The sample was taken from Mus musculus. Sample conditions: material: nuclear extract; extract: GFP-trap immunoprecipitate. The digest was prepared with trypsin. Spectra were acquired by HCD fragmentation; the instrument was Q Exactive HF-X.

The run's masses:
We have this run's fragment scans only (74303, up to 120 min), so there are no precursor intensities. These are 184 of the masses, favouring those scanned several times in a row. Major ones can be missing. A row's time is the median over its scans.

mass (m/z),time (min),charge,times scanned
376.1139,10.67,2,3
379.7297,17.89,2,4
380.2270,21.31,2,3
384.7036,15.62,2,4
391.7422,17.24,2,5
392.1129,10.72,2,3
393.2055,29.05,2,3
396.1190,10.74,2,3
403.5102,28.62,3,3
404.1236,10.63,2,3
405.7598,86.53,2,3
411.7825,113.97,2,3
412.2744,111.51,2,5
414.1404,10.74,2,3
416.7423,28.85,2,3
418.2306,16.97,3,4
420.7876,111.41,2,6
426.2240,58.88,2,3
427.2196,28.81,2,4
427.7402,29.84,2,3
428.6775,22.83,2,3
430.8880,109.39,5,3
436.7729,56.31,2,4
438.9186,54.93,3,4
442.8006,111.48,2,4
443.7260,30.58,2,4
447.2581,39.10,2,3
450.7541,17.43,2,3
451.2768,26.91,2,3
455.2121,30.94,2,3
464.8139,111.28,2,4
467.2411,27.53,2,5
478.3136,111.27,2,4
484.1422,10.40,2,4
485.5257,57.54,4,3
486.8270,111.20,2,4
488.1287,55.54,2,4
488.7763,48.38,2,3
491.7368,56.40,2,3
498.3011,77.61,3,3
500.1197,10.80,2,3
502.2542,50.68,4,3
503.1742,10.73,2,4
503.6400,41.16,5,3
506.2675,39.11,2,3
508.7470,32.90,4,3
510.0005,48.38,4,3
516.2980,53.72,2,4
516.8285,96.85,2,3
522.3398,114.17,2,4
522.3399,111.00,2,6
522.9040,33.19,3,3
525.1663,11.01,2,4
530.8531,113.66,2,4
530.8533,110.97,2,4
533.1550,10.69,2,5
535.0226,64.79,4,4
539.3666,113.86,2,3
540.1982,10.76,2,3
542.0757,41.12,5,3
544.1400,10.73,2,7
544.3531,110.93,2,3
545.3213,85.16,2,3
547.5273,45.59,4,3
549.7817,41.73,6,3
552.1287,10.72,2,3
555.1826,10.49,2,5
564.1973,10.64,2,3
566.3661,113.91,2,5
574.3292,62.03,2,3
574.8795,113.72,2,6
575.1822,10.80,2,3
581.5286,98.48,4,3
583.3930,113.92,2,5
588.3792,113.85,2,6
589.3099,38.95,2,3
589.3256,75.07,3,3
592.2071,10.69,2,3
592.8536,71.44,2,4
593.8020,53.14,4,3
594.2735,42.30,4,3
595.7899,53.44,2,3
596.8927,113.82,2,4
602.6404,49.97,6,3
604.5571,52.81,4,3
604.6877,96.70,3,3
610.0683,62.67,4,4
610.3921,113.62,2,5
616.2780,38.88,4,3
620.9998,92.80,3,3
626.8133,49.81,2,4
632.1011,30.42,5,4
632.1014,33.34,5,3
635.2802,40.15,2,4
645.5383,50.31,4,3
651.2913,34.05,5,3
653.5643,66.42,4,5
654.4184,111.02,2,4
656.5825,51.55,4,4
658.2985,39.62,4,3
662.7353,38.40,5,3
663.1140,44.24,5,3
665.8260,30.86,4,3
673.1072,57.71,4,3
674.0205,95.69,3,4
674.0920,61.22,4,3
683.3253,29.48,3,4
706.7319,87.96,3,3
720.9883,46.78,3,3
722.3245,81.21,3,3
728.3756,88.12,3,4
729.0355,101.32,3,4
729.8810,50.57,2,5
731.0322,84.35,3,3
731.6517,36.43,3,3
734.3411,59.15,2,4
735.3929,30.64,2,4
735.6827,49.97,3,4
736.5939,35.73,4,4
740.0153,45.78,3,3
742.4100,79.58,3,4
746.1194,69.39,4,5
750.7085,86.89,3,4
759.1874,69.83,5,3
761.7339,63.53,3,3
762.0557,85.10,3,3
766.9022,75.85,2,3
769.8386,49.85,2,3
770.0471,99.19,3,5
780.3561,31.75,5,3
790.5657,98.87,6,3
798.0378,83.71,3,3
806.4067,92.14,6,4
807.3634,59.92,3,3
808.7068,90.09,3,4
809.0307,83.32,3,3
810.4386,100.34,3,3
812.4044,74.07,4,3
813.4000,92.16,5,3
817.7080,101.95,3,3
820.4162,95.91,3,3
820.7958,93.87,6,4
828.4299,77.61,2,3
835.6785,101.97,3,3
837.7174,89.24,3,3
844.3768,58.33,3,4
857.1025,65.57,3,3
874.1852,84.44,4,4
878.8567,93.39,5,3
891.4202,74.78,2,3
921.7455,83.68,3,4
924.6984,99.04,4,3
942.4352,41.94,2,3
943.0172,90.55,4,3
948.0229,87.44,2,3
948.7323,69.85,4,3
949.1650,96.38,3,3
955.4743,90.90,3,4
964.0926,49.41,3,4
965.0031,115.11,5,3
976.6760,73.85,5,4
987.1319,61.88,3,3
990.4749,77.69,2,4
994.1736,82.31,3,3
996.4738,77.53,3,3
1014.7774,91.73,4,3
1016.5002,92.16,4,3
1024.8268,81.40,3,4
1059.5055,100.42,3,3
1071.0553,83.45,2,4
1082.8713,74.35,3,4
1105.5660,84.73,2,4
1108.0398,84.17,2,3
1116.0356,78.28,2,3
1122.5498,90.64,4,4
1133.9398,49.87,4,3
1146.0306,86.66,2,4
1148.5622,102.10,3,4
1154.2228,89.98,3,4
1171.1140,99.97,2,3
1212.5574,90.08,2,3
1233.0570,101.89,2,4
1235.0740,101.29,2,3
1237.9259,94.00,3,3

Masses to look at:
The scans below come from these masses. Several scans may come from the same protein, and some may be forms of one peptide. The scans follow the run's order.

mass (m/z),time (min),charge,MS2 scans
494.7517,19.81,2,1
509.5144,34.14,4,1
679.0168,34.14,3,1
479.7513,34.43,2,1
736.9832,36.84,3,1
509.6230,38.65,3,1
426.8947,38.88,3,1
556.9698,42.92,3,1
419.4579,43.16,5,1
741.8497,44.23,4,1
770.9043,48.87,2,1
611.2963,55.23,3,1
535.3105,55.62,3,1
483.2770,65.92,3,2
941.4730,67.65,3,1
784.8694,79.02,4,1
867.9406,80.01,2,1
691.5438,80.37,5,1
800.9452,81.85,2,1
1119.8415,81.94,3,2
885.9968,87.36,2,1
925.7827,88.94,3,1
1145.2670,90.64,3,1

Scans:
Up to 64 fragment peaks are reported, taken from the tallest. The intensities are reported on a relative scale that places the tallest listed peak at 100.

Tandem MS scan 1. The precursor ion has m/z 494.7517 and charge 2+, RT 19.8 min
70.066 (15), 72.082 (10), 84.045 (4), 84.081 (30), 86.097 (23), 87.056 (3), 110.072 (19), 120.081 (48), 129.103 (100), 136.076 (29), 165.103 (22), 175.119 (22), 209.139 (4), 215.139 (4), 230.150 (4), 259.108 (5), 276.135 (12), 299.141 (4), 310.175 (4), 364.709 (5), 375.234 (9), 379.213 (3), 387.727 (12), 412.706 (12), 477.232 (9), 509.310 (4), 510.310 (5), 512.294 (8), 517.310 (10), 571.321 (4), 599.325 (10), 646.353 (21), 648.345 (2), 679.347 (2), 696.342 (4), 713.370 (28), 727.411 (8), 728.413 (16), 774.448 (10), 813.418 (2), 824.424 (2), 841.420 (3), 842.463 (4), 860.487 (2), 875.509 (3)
Candidate sequences:
- FQNSHSLR (high, 99%)
From: MKIAA0218 protein (Tatdn2, Q571H2)
Ion assignments:
* 175.119 = y1+
* 375.234 = y3+
* 512.294 = y4+
* 599.325 = y5+
* 713.370 = y6+
* 841.420 = y7+
* 276.135 = b2+
* 696.342 = y6-NH3+
* 412.706 = y7-NH3++
* 259.108 = b2-NH3+
* 84.045 = immonium Q-NH3
* 86.097 = immonium L/I
* 87.056 = immonium N
* 110.072 = immonium H
* 120.081 = immonium F

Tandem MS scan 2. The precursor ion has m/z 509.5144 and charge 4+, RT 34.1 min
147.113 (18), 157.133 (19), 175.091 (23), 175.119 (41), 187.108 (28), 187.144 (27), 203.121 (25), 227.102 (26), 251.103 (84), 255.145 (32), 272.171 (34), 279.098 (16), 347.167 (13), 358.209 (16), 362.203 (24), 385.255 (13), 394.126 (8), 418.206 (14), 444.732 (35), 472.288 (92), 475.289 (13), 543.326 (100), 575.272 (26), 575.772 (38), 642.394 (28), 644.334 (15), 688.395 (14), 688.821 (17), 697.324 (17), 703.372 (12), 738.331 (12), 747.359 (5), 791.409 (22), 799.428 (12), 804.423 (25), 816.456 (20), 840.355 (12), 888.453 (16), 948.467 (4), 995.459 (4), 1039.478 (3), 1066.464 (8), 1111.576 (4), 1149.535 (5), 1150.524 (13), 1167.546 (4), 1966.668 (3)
Candidate sequences:
- QAKPQHFQSDPEVASLPR (fairly high, 90%)
From: Sal-like protein 1 (Sall1, Q9ER74)
Ion assignments:
* 175.119 = y1+
* 272.171 = y2+
* 385.255 = y3+
* 472.288 = y4+
* 543.326 = y5+
* 642.394 = y6+
* 1167.546 = b10+
* 697.324 = b12++
* 255.145 = y2-NH3+
* 948.467 = b8-NH3+
* 1149.535 = b10-H2O+
* 1150.524 = b10-NH3+
* 575.272 = b10-H2O++
* 575.772 = b10-NH3++
* 688.821 = b12-NH3++
* 227.102 = int PE

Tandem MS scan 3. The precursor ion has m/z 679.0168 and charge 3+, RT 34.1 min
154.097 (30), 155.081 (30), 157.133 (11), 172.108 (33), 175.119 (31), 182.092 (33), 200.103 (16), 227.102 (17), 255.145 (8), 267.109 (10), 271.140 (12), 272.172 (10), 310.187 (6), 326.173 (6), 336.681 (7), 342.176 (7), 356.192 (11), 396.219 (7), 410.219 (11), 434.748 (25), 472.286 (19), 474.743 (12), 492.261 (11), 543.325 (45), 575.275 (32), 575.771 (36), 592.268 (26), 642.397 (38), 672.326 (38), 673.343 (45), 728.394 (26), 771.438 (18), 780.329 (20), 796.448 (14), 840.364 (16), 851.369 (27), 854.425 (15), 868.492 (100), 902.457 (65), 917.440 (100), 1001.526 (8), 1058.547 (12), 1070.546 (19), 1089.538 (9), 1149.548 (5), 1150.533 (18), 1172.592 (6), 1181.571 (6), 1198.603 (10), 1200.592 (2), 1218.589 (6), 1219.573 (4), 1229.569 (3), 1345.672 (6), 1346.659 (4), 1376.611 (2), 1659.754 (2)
Same neutral mass as scan 2, at another charge and at about the same time. Recurring here: that scan's y1+, y2+, y4+, y5+ and y6+.
Candidate sequences:
- QAKPQHFQSDPEVASLPR (high, 99%)
From: Sal-like protein 1 (Sall1, Q9ER74)
Ion assignments:
* 175.119 = y1+
* 272.172 = y2+
* 472.286 = y4+
* 543.325 = y5+
* 642.397 = y6+
* 771.438 = y7+
* 868.492 = y8+
* 434.748 = y8++
* 492.261 = y9++
* 1070.546 = y10+
* 1198.603 = y11+
* 1345.672 = y12+
* 673.343 = y12++
* 854.425 = y15++
* 200.103 = b2+
* 255.145 = y2-NH3+
* 1181.571 = y11-NH3+
* 182.092 = b2-H2O+
* 310.187 = b3-H2O+
* 336.681 = b6-H2O++
* 410.219 = b7-H2O++
* 474.743 = b8-NH3++
* 1149.548 = b10-H2O+
* 1150.533 = b10-NH3+
* 575.275 = b10-H2O++
* 575.771 = b10-NH3++
* 1376.611 = b12-NH3+
* 172.108 = a2+
* 227.102 = int PE
* 326.173 = int PEV

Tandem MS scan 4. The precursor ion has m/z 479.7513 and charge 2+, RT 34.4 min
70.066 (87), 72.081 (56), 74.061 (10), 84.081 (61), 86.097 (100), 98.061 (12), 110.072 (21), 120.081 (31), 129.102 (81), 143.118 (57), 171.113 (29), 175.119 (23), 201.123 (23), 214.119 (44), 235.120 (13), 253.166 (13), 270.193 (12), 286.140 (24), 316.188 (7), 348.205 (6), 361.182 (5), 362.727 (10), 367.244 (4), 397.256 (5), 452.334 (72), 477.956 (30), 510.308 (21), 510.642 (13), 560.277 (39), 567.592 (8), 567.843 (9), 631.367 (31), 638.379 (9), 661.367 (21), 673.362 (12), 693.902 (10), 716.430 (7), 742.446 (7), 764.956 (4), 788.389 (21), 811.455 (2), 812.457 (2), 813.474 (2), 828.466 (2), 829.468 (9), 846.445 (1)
Candidate sequences:
- GLDIAQEGR (high, 99%)
From: MKIAA0218 protein (Tatdn2, Q571H2)
Ion assignments:
* 175.119 = y1+
* 361.182 = y3+
* 560.277 = y5+
* 673.362 = y6+
* 788.389 = y7+
* 171.113 = b2+
* 286.140 = b3+
* 143.118 = a2+
* 86.097 = immonium L/I

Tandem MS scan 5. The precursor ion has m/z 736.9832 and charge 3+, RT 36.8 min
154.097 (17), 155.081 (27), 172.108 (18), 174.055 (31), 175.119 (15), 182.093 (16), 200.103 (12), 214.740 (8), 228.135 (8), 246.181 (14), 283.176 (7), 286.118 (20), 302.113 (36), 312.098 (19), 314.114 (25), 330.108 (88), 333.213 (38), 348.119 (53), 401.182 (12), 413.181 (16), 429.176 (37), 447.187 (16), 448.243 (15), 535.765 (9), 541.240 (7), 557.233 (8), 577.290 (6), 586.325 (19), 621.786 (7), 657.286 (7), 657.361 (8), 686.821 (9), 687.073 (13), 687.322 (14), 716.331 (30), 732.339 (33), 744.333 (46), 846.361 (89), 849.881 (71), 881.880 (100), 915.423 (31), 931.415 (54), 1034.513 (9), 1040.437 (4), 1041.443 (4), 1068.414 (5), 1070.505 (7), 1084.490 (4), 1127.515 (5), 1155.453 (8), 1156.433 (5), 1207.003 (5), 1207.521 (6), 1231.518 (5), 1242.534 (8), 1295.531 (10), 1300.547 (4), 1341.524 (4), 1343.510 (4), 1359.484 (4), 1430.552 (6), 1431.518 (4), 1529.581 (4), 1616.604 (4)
Candidate sequences: unknown

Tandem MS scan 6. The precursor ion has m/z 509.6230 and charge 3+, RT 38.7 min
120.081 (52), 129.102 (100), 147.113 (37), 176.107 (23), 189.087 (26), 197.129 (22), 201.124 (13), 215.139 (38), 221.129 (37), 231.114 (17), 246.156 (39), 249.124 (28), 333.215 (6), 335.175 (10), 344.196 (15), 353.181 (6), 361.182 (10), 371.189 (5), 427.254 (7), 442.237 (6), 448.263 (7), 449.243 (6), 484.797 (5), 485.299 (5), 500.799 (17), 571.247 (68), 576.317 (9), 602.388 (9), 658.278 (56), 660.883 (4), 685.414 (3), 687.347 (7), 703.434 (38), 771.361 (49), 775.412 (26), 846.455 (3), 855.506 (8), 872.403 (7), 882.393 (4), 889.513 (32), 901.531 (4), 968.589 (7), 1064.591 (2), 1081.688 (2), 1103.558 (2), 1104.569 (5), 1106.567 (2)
Candidate sequences:
- STEQILATLKGHTK (fairly high, 90%)
From: Pre-mRNA-processing factor 19 (Prpf19, Q99KP6)
Ion assignments:
* 147.113 = y1+
* 442.237 = y4+
* 855.506 = y8+
* 968.589 = y9+
* 484.797 = y9++
* 189.087 = b2+
* 129.102 = y1-H2O+
* 660.883 = y12-H2O++
* 485.299 = y9++ isotope
Probable co-eluting peptide: KWTVGLSVK/2 at m/z 509.31, with y3+ 333.215, y6+ 602.388, y7+ 703.434, y8+ 889.513

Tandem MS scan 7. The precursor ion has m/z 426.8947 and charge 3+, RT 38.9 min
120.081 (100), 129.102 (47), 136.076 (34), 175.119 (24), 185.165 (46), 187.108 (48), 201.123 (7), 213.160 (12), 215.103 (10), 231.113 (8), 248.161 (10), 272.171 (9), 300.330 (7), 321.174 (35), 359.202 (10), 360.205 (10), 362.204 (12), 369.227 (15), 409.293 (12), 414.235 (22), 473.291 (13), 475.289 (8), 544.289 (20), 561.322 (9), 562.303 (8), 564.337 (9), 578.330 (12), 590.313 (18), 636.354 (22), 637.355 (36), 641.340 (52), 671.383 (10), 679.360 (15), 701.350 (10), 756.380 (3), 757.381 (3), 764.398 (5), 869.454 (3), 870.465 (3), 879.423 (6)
Candidate sequences:
- KLGDFQDLNTK (high, 99%)
From: Transcription factor CP2-like protein 1 (Tfcp2l1, Q3UNW5)
Ion assignments:
* 248.161 = y2+
* 362.204 = y3+
* 475.289 = y4+
* 590.313 = y5+
* 414.235 = b4+
* 129.102 = y1-H2O+
* 701.350 = y6-NH3+
* 120.081 = immonium F

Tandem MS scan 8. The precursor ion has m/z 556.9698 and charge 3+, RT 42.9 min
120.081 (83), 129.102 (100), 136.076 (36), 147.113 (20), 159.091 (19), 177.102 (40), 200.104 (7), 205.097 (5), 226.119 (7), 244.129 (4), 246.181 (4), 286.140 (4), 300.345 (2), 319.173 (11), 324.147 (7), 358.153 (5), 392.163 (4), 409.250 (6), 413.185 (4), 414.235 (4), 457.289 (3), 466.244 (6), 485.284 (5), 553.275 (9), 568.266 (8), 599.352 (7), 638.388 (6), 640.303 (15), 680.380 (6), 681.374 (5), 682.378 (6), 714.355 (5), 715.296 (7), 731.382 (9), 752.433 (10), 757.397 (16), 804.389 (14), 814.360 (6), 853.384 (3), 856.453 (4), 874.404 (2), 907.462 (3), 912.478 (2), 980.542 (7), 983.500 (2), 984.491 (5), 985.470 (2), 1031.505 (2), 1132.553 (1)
Against scan 7, the neutral mass is about 390.23 Da heavier. Recurring here: scan 7's b4+. Shifted by that mass: that scan's y2+ to 638.388 (y5+ here), y3+ to 752.433 (y6+ here), y5+ to 980.542 (y8+ here).
Candidate sequences:
- KLGDFQDLNTKYVK (high, 99%)
From: Transcription factor CP2-like protein 1 (Tfcp2l1, Q3UNW5)
Ion assignments:
* 147.113 = y1+
* 246.181 = y2+
* 638.388 = y5+
* 752.433 = y6+
* 980.542 = y8+
* 714.355 = y12++
* 414.235 = b4+
* 804.389 = b7+
* 129.102 = y1-H2O+
* 286.140 = int LGD
* 120.081 = immonium F
* 136.076 = immonium Y

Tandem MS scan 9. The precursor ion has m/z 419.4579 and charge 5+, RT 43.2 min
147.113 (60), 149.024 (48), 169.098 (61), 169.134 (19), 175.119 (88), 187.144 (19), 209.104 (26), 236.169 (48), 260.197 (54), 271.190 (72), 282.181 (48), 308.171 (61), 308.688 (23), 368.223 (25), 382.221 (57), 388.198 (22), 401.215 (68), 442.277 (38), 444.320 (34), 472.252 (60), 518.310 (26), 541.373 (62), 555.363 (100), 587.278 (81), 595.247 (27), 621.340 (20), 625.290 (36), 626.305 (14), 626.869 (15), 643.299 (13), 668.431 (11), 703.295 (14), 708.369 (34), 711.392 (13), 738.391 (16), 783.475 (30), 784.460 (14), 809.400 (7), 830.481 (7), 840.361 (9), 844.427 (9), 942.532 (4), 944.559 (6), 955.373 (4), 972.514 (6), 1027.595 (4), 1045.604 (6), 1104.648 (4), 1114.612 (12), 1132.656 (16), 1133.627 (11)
Candidate sequences:
- VAHPIRPKPPSATSIPAILK (fairly high, 90%)
From: Pre-mRNA-processing factor 19 (Prpf19, Q99KP6)
Ion assignments:
* 147.113 = y1+
* 260.197 = y2+
* 187.144 = y3++
* 444.320 = y4+
* 541.373 = y5+
* 271.190 = y5++
* 308.171 = b3+
* 518.310 = b5+
* 282.181 = int IPA

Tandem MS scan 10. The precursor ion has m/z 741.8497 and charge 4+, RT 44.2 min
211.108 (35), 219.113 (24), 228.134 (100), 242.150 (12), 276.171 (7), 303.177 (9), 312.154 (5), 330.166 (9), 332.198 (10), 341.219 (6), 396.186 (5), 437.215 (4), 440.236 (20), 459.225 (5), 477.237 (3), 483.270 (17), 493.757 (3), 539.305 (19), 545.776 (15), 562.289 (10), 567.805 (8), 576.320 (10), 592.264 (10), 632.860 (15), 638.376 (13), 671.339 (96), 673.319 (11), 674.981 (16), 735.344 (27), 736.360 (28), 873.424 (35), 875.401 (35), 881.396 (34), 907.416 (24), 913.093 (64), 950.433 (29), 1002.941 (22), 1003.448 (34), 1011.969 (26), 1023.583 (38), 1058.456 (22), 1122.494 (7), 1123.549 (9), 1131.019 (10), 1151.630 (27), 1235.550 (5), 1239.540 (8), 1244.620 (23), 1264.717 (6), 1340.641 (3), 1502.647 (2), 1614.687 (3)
Candidate sequences:
- VQIDTFKQNESGDYSEHLHSASCQIK (fairly high, 90%)
From: Transcription factor CP2-like protein 1 (Tfcp2l1, Q3UNW5)
Ion assignments:
* 736.360 = y7+
* 873.424 = y8+
* 437.215 = y8++
* 493.757 = y9++
* 1123.549 = y10+
* 562.289 = y10++
* 881.396 = y16++
* 1002.941 = y18++
* 1131.019 = y20++
* 875.401 = y23+++
* 913.093 = y24+++
* 228.134 = b2+
* 341.219 = b3+
* 1058.456 = y19-NH3++
* 1122.494 = y20-NH3++
* 211.108 = b2-NH3+
* 242.150 = int QI
* 276.171 = int FK
* 312.154 = int IDT-H2O
* 330.166 = int IDT
* 477.237 = int IDTF
* 1003.448 = y18++ isotope

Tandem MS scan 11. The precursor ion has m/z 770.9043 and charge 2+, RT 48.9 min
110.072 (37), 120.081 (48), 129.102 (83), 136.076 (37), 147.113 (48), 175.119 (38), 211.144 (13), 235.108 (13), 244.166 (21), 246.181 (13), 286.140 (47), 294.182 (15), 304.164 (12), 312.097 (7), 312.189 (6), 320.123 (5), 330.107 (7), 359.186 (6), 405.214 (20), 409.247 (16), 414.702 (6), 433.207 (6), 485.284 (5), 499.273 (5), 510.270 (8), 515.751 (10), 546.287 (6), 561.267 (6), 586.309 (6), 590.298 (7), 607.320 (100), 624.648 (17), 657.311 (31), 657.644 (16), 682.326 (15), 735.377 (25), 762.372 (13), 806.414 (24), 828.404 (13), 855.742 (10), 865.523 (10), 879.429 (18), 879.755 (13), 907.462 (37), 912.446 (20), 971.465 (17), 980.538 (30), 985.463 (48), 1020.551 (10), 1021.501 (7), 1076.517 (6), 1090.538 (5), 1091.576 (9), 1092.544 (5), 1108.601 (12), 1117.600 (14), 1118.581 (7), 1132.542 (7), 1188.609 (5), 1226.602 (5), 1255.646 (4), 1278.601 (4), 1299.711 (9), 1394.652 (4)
Relative to scan 8, this peptide measures about 128.09 Da lighter. Recurring here: scan 8's y1+, y2+ and y8+. Moved by the same mass: that scan's b4+ to 286.140 (b3+ here).
Candidate sequences:
- LGDFQDLNTKYVK (high, 99%)
From: Transcription factor CP2-like protein 1 (Tfcp2l1, Q3UNW5)
Ion assignments:
* 147.113 = y1+
* 246.181 = y2+
* 409.247 = y3+
* 865.523 = y7+
* 980.538 = y8+
* 1108.601 = y9+
* 1255.646 = y10+
* 286.140 = b3+
* 433.207 = b4+
* 561.267 = b5+
* 1132.542 = b10+
* 129.102 = y1-H2O+
* 1091.576 = y9-NH3+
* 546.287 = y9-NH3++
* 1278.601 = b11-NH3+
* 405.214 = a4+
* 320.123 = int GDF
* 120.081 = immonium F
* 136.076 = immonium Y

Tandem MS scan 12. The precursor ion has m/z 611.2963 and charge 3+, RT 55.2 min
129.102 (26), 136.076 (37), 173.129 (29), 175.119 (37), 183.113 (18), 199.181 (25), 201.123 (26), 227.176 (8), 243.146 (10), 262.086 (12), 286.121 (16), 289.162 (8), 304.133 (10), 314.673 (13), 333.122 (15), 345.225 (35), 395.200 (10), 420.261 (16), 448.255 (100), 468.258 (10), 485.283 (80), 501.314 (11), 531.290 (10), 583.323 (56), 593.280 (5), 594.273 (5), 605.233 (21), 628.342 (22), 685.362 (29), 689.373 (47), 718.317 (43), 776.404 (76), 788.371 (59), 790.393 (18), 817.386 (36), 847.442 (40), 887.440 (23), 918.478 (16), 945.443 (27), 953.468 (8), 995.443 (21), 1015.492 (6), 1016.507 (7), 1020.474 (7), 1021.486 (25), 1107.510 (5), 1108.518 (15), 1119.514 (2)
Candidate sequences:
- MSRDDLVQVCGPADGIR (high, 99%)
From: Transcription factor CP2-like protein 1 (Tfcp2l1, Q3UNW5)
Ion assignments:
* 175.119 = y1+
* 345.225 = y3+
* 531.290 = y5+
* 628.342 = y6+
* 314.673 = y6++
* 685.362 = y7+
* 788.371 = y8+
* 887.440 = y9+
* 1015.492 = y10+
* 605.233 = b5+
* 718.317 = b6+
* 817.386 = b7+
* 945.443 = b8+

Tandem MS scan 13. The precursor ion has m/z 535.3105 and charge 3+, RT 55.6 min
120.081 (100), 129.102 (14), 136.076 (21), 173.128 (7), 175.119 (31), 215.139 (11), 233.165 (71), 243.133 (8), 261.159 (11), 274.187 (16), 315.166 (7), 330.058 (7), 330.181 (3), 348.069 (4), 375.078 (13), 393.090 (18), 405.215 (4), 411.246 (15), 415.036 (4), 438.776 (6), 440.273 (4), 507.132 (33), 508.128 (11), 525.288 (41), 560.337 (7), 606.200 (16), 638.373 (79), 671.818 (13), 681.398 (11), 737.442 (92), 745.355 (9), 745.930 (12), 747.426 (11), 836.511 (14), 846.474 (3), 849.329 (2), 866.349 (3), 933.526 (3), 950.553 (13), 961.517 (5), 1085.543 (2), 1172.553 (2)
Candidate sequences:
- IEEIKDFLLTARR (fairly high, 90%)
From: Large ribosomal subunit protein eL38 (Rpl38, Q9JJI8)
Ion assignments:
* 175.119 = y1+
* 438.776 = y7++
* 560.337 = y9++
* 681.398 = y11++
* 745.930 = y12++
* 243.133 = b2+
* 215.139 = a2+
* 120.081 = immonium F

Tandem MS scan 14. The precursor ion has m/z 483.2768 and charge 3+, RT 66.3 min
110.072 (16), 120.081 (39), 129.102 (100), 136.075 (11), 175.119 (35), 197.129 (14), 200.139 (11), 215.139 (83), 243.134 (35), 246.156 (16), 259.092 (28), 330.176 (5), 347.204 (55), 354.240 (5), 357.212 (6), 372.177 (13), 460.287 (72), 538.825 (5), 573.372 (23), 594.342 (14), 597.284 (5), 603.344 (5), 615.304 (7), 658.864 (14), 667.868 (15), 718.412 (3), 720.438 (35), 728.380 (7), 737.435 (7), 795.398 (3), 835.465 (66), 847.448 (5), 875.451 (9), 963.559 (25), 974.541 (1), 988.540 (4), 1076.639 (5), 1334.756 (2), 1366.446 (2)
Compared with scan 13, the neutral mass is about 156.10 Da lighter. Shared peaks include scan 13's b2+ and y1+. Moved by the same mass, divided by the ion's charge: that scan's y11++ to 603.344 (y10++ here), y12++ to 667.868 (y11++ here).
Candidate sequences:
- IEEIKDFLLTAR (high, 99%)
From: Large ribosomal subunit protein eL38 (Rpl38, Q9JJI8)
Ion assignments:
* 175.119 = y1+
* 246.156 = y2+
* 347.204 = y3+
* 460.287 = y4+
* 573.372 = y5+
* 720.438 = y6+
* 835.465 = y7+
* 963.559 = y8+
* 1076.639 = y9+
* 538.825 = y9++
* 603.344 = y10++
* 667.868 = y11++
* 243.134 = b2+
* 372.177 = b3+
* 728.380 = b6+
* 875.451 = b7+
* 988.540 = b8+
* 330.176 = y3-NH3+
* 594.342 = y10-H2O++
* 658.864 = y11-H2O++
* 215.139 = a2+
* 259.092 = int EE
* 357.212 = int IKD
* 120.081 = immonium F

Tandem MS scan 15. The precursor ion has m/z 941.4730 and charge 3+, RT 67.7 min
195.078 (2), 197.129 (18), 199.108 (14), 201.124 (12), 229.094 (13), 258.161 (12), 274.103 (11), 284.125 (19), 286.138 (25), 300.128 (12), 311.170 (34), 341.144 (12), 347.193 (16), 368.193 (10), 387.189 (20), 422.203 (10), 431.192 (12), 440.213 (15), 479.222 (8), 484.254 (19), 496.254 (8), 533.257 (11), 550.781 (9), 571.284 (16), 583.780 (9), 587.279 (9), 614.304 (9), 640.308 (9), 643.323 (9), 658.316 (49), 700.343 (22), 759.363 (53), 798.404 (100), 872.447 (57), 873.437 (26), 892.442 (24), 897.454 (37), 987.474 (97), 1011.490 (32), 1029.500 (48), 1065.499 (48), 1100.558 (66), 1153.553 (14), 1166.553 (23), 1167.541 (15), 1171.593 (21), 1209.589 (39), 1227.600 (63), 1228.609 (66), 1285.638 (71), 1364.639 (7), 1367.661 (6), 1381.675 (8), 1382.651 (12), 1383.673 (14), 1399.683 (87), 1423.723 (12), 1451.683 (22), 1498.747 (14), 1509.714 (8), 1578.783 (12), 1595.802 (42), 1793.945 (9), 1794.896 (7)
Candidate sequences:
- VGPGEFANGLSPTPVNGGALDLTSSHAEK (high, 98%)
From: Sal-like protein 1 (Sall1, Q9ER74)
Ion assignments:
* 347.193 = y3+
* 484.254 = y4+
* 571.284 = y5+
* 759.363 = y7+
* 872.447 = y8+
* 987.474 = y9+
* 1100.558 = y10+
* 550.781 = y10++
* 1171.593 = y11+
* 1228.609 = y12+
* 1285.638 = y13+
* 643.323 = y13++
* 1399.683 = y14+
* 700.343 = y14++
* 1498.747 = y15+
* 1595.802 = y16+
* 798.404 = y16++
* 897.454 = y18++
* 311.170 = b4+
* 440.213 = b5+
* 587.279 = b6+
* 658.316 = b7+
* 1029.500 = b11+
* 1227.600 = b13+
* 1423.723 = b15+
* 1381.675 = y14-H2O+
* 1382.651 = y14-NH3+
* 1578.783 = y16-NH3+
* 422.203 = b5-H2O+
* 640.308 = b7-H2O+
* 1011.490 = b11-H2O+
* 1209.589 = b13-H2O+
* 197.129 = int PV
* 199.108 = int PT
* 201.124 = int LS
* 229.094 = int NGG
* 284.125 = int PGE
* 286.138 = int SPT
* 300.128 = int NGGA
* 341.144 = int GPGE
* 368.193 = int PVNG
* 431.192 = int PGEF
* 496.254 = int PVNGGA

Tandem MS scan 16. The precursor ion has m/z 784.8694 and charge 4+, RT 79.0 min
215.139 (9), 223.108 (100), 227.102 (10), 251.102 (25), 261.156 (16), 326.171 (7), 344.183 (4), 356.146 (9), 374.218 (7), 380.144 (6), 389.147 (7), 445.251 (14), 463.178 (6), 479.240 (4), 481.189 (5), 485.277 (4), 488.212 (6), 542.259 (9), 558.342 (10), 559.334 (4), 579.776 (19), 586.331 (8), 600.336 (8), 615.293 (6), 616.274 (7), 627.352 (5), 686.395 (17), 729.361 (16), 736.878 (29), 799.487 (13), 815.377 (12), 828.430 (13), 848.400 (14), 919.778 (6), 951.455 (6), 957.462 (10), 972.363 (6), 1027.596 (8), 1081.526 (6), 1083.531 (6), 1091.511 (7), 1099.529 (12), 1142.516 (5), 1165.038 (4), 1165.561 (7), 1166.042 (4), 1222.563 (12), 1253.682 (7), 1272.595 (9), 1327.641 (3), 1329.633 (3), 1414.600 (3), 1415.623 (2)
Candidate sequences:
- SYETLVDFDNHLDDIRSDWTNPEINK (fairly high, 90%)
From: ER membrane protein complex subunit 8 (Emc8, O70378)
Ion assignments:
* 261.156 = y2+
* 600.336 = y5+
* 736.878 = y12++
* 1091.511 = y18++
* 1165.038 = y19++
* 1222.563 = y20++
* 815.377 = y20+++
* 848.400 = y21+++
* 919.778 = y23+++
* 251.102 = b2+
* 380.144 = b3+
* 481.189 = b4+
* 485.277 = y4-H2O+
* 463.178 = b4-H2O+
* 223.108 = a2+
* 215.139 = int TL
* 227.102 = int PE
* 326.171 = int ETL-H2O
* 344.183 = int ETL
* 389.147 = int SDW
Probable co-eluting peptide: AIGQTELNASNPEEVLQLAAQR/3 at m/z 784.74, with y3+ 374.218, y4+ 445.251, y6+ 686.395, y9+ 1027.596, y11+ 1253.682

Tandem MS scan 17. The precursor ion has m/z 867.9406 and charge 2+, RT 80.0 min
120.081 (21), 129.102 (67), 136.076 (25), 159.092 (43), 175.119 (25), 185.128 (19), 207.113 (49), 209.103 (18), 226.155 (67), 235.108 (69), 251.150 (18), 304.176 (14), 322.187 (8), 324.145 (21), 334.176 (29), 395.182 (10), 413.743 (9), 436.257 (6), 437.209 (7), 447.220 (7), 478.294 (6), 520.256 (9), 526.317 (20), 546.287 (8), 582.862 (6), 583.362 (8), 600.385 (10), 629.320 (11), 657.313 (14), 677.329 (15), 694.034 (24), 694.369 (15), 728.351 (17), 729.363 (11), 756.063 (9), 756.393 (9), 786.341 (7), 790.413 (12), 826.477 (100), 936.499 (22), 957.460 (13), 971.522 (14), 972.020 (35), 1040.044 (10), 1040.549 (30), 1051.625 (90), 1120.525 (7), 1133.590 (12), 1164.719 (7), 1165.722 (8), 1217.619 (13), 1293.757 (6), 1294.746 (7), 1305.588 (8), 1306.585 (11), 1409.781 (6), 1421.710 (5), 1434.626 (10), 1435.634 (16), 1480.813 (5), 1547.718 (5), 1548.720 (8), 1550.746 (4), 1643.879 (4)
Candidate sequences:
- IAEGFGDAALIMVDNAK (fairly high, 90%)
From: ER membrane protein complex subunit 8 (Emc8, O70378)
Ion assignments:
* 447.220 = y4+
* 546.287 = y5+
* 677.329 = y6+
* 790.413 = y7+
* 1217.619 = y12+
* 1421.710 = y14+
* 1550.746 = y15+
* 185.128 = b2+
* 129.102 = y1-H2O+
* 1040.549 = b11-H2O+
* 120.081 = immonium F
Probable co-eluting peptide: SFVWHALDYADELPKPEQLAIR/3 at m/z 866.78, with y1+ 175.119, b2+ 235.108, b3+ 334.176, b4+ 520.256, y5+ 600.385, b5+ 657.313, b6+ 728.351, y7+ 826.477, y9+ 1051.625, y11+ 1293.757, b11+ 1305.588, b12+ 1434.626, b13+ 1547.718

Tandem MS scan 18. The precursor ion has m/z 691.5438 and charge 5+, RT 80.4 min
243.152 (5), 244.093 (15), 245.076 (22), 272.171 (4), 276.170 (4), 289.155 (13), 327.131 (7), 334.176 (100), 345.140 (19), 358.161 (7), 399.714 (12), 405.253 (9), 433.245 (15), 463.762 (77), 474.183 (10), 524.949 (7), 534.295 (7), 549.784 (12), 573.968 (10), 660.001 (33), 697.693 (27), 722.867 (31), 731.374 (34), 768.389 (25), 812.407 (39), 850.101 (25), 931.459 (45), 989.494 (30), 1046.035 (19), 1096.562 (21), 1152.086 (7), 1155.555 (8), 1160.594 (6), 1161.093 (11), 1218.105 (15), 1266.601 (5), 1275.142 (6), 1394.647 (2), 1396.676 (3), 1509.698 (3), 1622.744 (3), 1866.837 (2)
Candidate sequences:
- GYLVTQDELDQTLEEFKAQFGDKPSEGRPR (high, 99%)
From: DNA-directed RNA polymerases I, II, and III subunit RPABC1 (Polr2e, Q80UW8)
Ion assignments:
* 272.171 = y2+
* 243.152 = y4++
* 399.714 = y7++
* 463.762 = y8++
* 549.784 = y10++
* 722.867 = y13++
* 524.949 = y14+++
* 573.968 = y15+++
* 989.494 = y17++
* 660.001 = y17+++
* 1046.035 = y18++
* 697.693 = y18+++
* 1096.562 = y19++
* 731.374 = y19+++
* 1160.594 = y20++
* 1218.105 = y21++
* 812.407 = y21+++
* 850.101 = y22+++
* 1396.676 = y24++
* 931.459 = y24+++
* 334.176 = b3+
* 433.245 = b4+
* 534.295 = b5+
* 1152.086 = y20-NH3++
* 405.253 = a4+
* 244.093 = int QD
* 245.076 = int DE
* 276.170 = int FK
* 327.131 = int TQD-H2O
* 345.140 = int TQD
* 358.161 = int DEL
* 474.183 = int TQDE
* 1161.093 = y20++ isotope

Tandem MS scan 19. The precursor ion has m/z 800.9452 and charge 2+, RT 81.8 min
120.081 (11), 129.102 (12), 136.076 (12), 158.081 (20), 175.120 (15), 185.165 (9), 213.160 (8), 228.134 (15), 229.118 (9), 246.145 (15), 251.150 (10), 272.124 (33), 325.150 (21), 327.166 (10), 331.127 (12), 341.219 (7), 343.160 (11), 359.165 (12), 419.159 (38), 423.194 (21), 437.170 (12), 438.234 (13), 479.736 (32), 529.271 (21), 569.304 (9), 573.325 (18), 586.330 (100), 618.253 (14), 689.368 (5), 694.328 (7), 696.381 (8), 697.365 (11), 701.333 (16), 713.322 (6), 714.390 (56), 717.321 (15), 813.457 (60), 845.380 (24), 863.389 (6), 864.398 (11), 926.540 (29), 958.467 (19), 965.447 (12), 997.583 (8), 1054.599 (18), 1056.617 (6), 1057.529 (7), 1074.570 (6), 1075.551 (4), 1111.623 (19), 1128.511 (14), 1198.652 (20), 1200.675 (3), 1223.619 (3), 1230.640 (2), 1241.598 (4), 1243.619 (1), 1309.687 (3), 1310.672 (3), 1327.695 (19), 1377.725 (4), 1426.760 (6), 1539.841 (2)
Candidate sequences: unidentified

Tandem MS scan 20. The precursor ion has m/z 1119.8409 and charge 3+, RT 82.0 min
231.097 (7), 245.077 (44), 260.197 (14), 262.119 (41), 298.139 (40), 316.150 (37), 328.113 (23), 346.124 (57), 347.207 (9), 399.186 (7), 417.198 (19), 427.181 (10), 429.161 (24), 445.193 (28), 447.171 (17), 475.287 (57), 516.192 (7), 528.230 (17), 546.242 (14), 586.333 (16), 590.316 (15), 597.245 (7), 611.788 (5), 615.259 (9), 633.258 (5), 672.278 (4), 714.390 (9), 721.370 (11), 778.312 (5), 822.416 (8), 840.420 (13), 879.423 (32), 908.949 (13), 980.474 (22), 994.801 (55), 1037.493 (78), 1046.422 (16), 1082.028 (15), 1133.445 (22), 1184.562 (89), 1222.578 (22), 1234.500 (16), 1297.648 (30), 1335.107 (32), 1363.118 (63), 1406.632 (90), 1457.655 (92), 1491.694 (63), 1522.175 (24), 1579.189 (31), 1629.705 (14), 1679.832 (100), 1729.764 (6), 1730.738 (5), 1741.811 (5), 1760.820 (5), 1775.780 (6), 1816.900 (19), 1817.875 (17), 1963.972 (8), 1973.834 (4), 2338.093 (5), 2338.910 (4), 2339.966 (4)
Candidate sequences:
- VTDETS[Dehydrated]GCSLTCAQFH[Oxidation]PDGLIFGTGTMDSQIK (low, 40%)
- other (low, 60%)
From: Pre-mRNA-processing factor 19 (Prpf19, Q99KP6), if the peptide is right
Ion assignments:
* 260.197 = y2+
* 475.287 = y4+
* 590.316 = y5+
* 879.423 = y8+
* 980.474 = y9+
* 1037.493 = y10+
* 1184.562 = y11+
* 1297.648 = y12+
* 1679.832 = y16+
* 840.420 = y16++
* 1406.632 = y27++
* 1579.189 = y30++
* 1629.705 = y31++
* 316.150 = b3+
* 445.193 = b4+
* 546.242 = b5+
* 615.259 = b6+
* 672.278 = b7+
* 1335.107 = y25-NH3++
* 1363.118 = y26-H2O++
* 298.139 = b3-H2O+
* 427.181 = b4-H2O+
* 528.230 = b5-H2O+
* 597.245 = b6-H2O+
* 417.198 = a4+
* 231.097 = int ET
* 245.077 = int DE
* 328.113 = int TDE-H2O
* 346.124 = int TDE
* 447.171 = int TDET

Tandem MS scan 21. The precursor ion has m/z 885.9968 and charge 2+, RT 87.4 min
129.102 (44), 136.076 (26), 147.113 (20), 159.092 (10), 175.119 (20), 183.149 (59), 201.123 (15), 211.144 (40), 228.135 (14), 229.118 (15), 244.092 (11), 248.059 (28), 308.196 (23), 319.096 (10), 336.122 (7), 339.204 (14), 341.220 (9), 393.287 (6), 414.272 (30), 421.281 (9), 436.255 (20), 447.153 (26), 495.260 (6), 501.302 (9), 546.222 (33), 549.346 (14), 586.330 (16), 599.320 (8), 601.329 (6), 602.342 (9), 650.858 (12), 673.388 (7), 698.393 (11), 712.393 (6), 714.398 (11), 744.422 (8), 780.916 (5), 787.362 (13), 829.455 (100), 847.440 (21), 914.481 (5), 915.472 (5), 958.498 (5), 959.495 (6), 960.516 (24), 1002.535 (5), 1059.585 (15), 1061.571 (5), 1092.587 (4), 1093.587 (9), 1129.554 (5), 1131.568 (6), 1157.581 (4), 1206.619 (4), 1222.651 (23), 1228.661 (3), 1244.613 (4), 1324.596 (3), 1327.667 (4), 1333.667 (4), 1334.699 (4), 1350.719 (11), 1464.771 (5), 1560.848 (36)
Candidate sequences:
- LPPLQYVLCAATSPAVK (high, 99%)
From: Transcription factor CP2-like protein 1 (Tfcp2l1, Q3UNW5)
Ion assignments:
* 147.113 = y1+
* 414.272 = y4+
* 501.302 = y5+
* 602.342 = y6+
* 673.388 = y7+
* 744.422 = y8+
* 847.440 = y9+
* 960.516 = y10+
* 1059.585 = y11+
* 1222.651 = y12+
* 1350.719 = y13+
* 1560.848 = y15+
* 780.916 = y15++
* 829.455 = y16++
* 211.144 = b2+
* 308.196 = b3+
* 421.281 = b4+
* 549.346 = b5+
* 712.393 = b6+
* 129.102 = y1-H2O+
* 1333.667 = y13-NH3+
* 183.149 = a2+
* 393.287 = a4+
* 339.204 = int PLQ
* 436.255 = int PPLQ
* 599.320 = int PPLQY
* 136.076 = immonium Y

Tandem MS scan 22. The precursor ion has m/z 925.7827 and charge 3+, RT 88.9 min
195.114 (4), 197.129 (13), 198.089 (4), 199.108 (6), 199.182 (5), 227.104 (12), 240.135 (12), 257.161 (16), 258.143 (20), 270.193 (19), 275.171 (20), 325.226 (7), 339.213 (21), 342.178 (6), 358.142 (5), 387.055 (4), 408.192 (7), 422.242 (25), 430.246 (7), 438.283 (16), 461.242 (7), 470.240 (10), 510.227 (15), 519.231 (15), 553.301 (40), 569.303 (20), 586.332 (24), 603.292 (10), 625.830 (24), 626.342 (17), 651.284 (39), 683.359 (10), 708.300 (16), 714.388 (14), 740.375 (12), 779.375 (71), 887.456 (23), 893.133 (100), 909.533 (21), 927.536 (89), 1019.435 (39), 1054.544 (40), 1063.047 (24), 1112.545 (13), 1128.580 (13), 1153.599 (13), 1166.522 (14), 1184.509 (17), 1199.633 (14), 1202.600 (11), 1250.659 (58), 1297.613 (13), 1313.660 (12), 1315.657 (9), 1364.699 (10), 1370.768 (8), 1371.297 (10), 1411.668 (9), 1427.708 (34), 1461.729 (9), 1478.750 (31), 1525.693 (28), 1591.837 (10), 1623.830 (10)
Candidate sequences:
- RLS[Phospho]VDGPMTFLGGNPVKFPEMFQK (high, 99%)
From: Sal-like protein 1 (Sall1, Q9ER74)
Ion assignments:
* 275.171 = y2+
* 422.242 = y3+
* 779.375 = y6+
* 1054.544 = y8+
* 1153.599 = y9+
* 1250.659 = y10+
* 625.830 = y10++
* 1364.699 = y11+
* 1478.750 = y13+
* 1591.837 = y14+
* 1063.047 = y19++
* 270.193 = b2+
* 651.284 = b5+
* 708.300 = b6+
* 519.231 = b9++
* 1184.509 = b10+
* 1297.613 = b11+
* 1411.668 = b13+
* 1525.693 = b14+
* 257.161 = y2-H2O+
* 258.143 = y2-NH3+
* 1461.729 = y13-NH3+
* 339.213 = b3-H3PO4+
* 438.283 = b4-H3PO4+
* 553.301 = b5-H3PO4+
* 1019.435 = b9-H2O+
* 470.240 = b9-H3PO4++
* 510.227 = b9-H2O++
* 1166.522 = b10-H2O+
* 1199.633 = b11-H3PO4+
* 1313.660 = b13-H3PO4+
* 1427.708 = b14-H3PO4+
* 1623.830 = b16-H3PO4+
* 1128.580 = b21-H3PO4++
* 893.133 = precursor-H3PO4+++
* 197.129 = int PV
* 199.108 = int PE-CO
* 227.104 = int PE
* 325.226 = int PVK
* 342.178 = int LGGN
* 358.142 = int PEM

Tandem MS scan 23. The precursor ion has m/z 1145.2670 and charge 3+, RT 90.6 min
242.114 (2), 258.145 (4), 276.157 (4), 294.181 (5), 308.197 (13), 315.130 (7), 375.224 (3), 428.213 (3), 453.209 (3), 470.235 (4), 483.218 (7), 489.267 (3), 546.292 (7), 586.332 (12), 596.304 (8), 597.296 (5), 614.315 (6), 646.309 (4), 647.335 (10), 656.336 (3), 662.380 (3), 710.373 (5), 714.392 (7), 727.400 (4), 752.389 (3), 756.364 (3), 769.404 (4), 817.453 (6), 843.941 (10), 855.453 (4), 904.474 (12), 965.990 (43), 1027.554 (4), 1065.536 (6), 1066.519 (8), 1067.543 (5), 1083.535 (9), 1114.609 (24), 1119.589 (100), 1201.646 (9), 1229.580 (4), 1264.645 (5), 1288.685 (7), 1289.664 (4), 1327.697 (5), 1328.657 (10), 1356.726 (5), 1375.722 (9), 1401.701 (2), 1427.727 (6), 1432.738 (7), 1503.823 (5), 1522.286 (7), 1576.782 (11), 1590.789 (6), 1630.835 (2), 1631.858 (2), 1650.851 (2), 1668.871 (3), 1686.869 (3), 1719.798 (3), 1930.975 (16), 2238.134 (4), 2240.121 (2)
Candidate sequences:
- ANEISVIQNGGIPPIPGSLGSGSSSPISGLTGNVEK (high, 99%)
From: a variant or close relative of Sal-like protein 1 (Sall1, Q9ER74)
Ion assignments:
* 276.157 = y2+
* 375.224 = y3+
* 489.267 = y4+
* 546.292 = y5+
* 647.335 = y6+
* 817.453 = y8+
* 904.474 = y9+
* 1114.609 = y11+
* 1201.646 = y12+
* 1288.685 = y13+
* 1375.722 = y14+
* 1432.738 = y15+
* 1576.782 = y17+
* 1930.975 = y21+
* 965.990 = y21++
* 2238.134 = y24+
* 1119.589 = y24++
* 315.130 = b3+
* 428.213 = b4+
* 614.315 = b6+
* 727.400 = b7+
* 855.453 = b8+
* 1083.535 = b11+
* 1503.823 = b15+
* 258.145 = y2-H2O+
* 596.304 = b6-H2O+
* 597.296 = b6-NH3+
* 710.373 = b7-NH3+
* 1065.536 = b11-H2O+
* 1066.519 = b11-NH3+
* 242.114 = int PGS
* 308.197 = int IPP

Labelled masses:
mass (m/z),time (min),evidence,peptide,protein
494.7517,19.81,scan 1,FQNSHSLR,Tatdn2
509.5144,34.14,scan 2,QAKPQHFQSDPEVASLPR,Sall1
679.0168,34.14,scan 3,QAKPQHFQSDPEVASLPR,Sall1
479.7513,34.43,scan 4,GLDIAQEGR,Tatdn2
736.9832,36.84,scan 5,unknown,-
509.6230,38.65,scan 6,STEQILATLKGHTK,Prpf19
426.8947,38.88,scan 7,KLGDFQDLNTK,Tfcp2l1
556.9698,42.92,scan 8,KLGDFQDLNTKYVK,Tfcp2l1
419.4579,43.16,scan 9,VAHPIRPKPPSATSIPAILK,Prpf19
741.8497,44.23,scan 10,VQIDTFKQNESGDYSEHLHSASCQIK,Tfcp2l1
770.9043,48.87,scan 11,LGDFQDLNTKYVK,Tfcp2l1
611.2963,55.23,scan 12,MSRDDLVQVCGPADGIR,Tfcp2l1
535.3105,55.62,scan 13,IEEIKDFLLTARR,Rpl38
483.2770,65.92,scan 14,IEEIKDFLLTAR,Rpl38
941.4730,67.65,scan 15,VGPGEFANGLSPTPVNGGALDLTSSHAEK,Sall1
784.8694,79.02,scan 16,SYETLVDFDNHLDDIRSDWTNPEINK,Emc8
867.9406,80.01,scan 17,IAEGFGDAALIMVDNAK,Emc8
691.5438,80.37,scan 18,GYLVTQDELDQTLEEFKAQFGDKPSEGRPR,Polr2e
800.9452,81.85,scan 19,unknown,-
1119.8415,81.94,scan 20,VTDETS[Dehydrated]GCSLTCAQFH[Oxidation]PDGLIFGTGTMDSQIK (only a guess),"Prpf19, if the peptide is right"
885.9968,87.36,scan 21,LPPLQYVLCAATSPAVK,Tfcp2l1
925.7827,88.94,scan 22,RLS[Phospho]VDGPMTFLGGNPVKFPEMFQK,Sall1
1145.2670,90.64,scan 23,ANEISVIQNGGIPPIPGSLGSGSSSPISGLTGNVEK,a variant or close relative of Sall1

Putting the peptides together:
- Scans 1 and 4: 2 peptides of MKIAA0218 protein (Tatdn2, Q571H2). These scans cover residues 468-484 of its 796 residues.
- Scans 2, 3, 15, 22 and 23: 4 peptides of Sal-like protein 1 (Sall1, Q9ER74) or of its close relatives.
- Scans 6 and 9: 2 peptides of Pre-mRNA-processing factor 19 (Prpf19, Q99KP6). These scans cover residues 57-76 and 252-265 of its 504 residues. Scan 20 may belong here too.
- Scans 7, 8, 10, 11, 12 and 21: 6 peptides of Transcription factor CP2-like protein 1 (Tfcp2l1, Q3UNW5). These scans cover residues 44-60, 84-97, 191-216 and 341-357 of its 479 residues.
- Scans 13 and 14: 2 peptides of Large ribosomal subunit protein eL38 (Rpl38, Q9JJI8). These scans cover residues 5-17 of its 70 residues.
- Scans 16 and 17: 2 peptides of ER membrane protein complex subunit 8 (Emc8, O70378). These scans cover residues 112-128 and 176-201 of its 207 residues.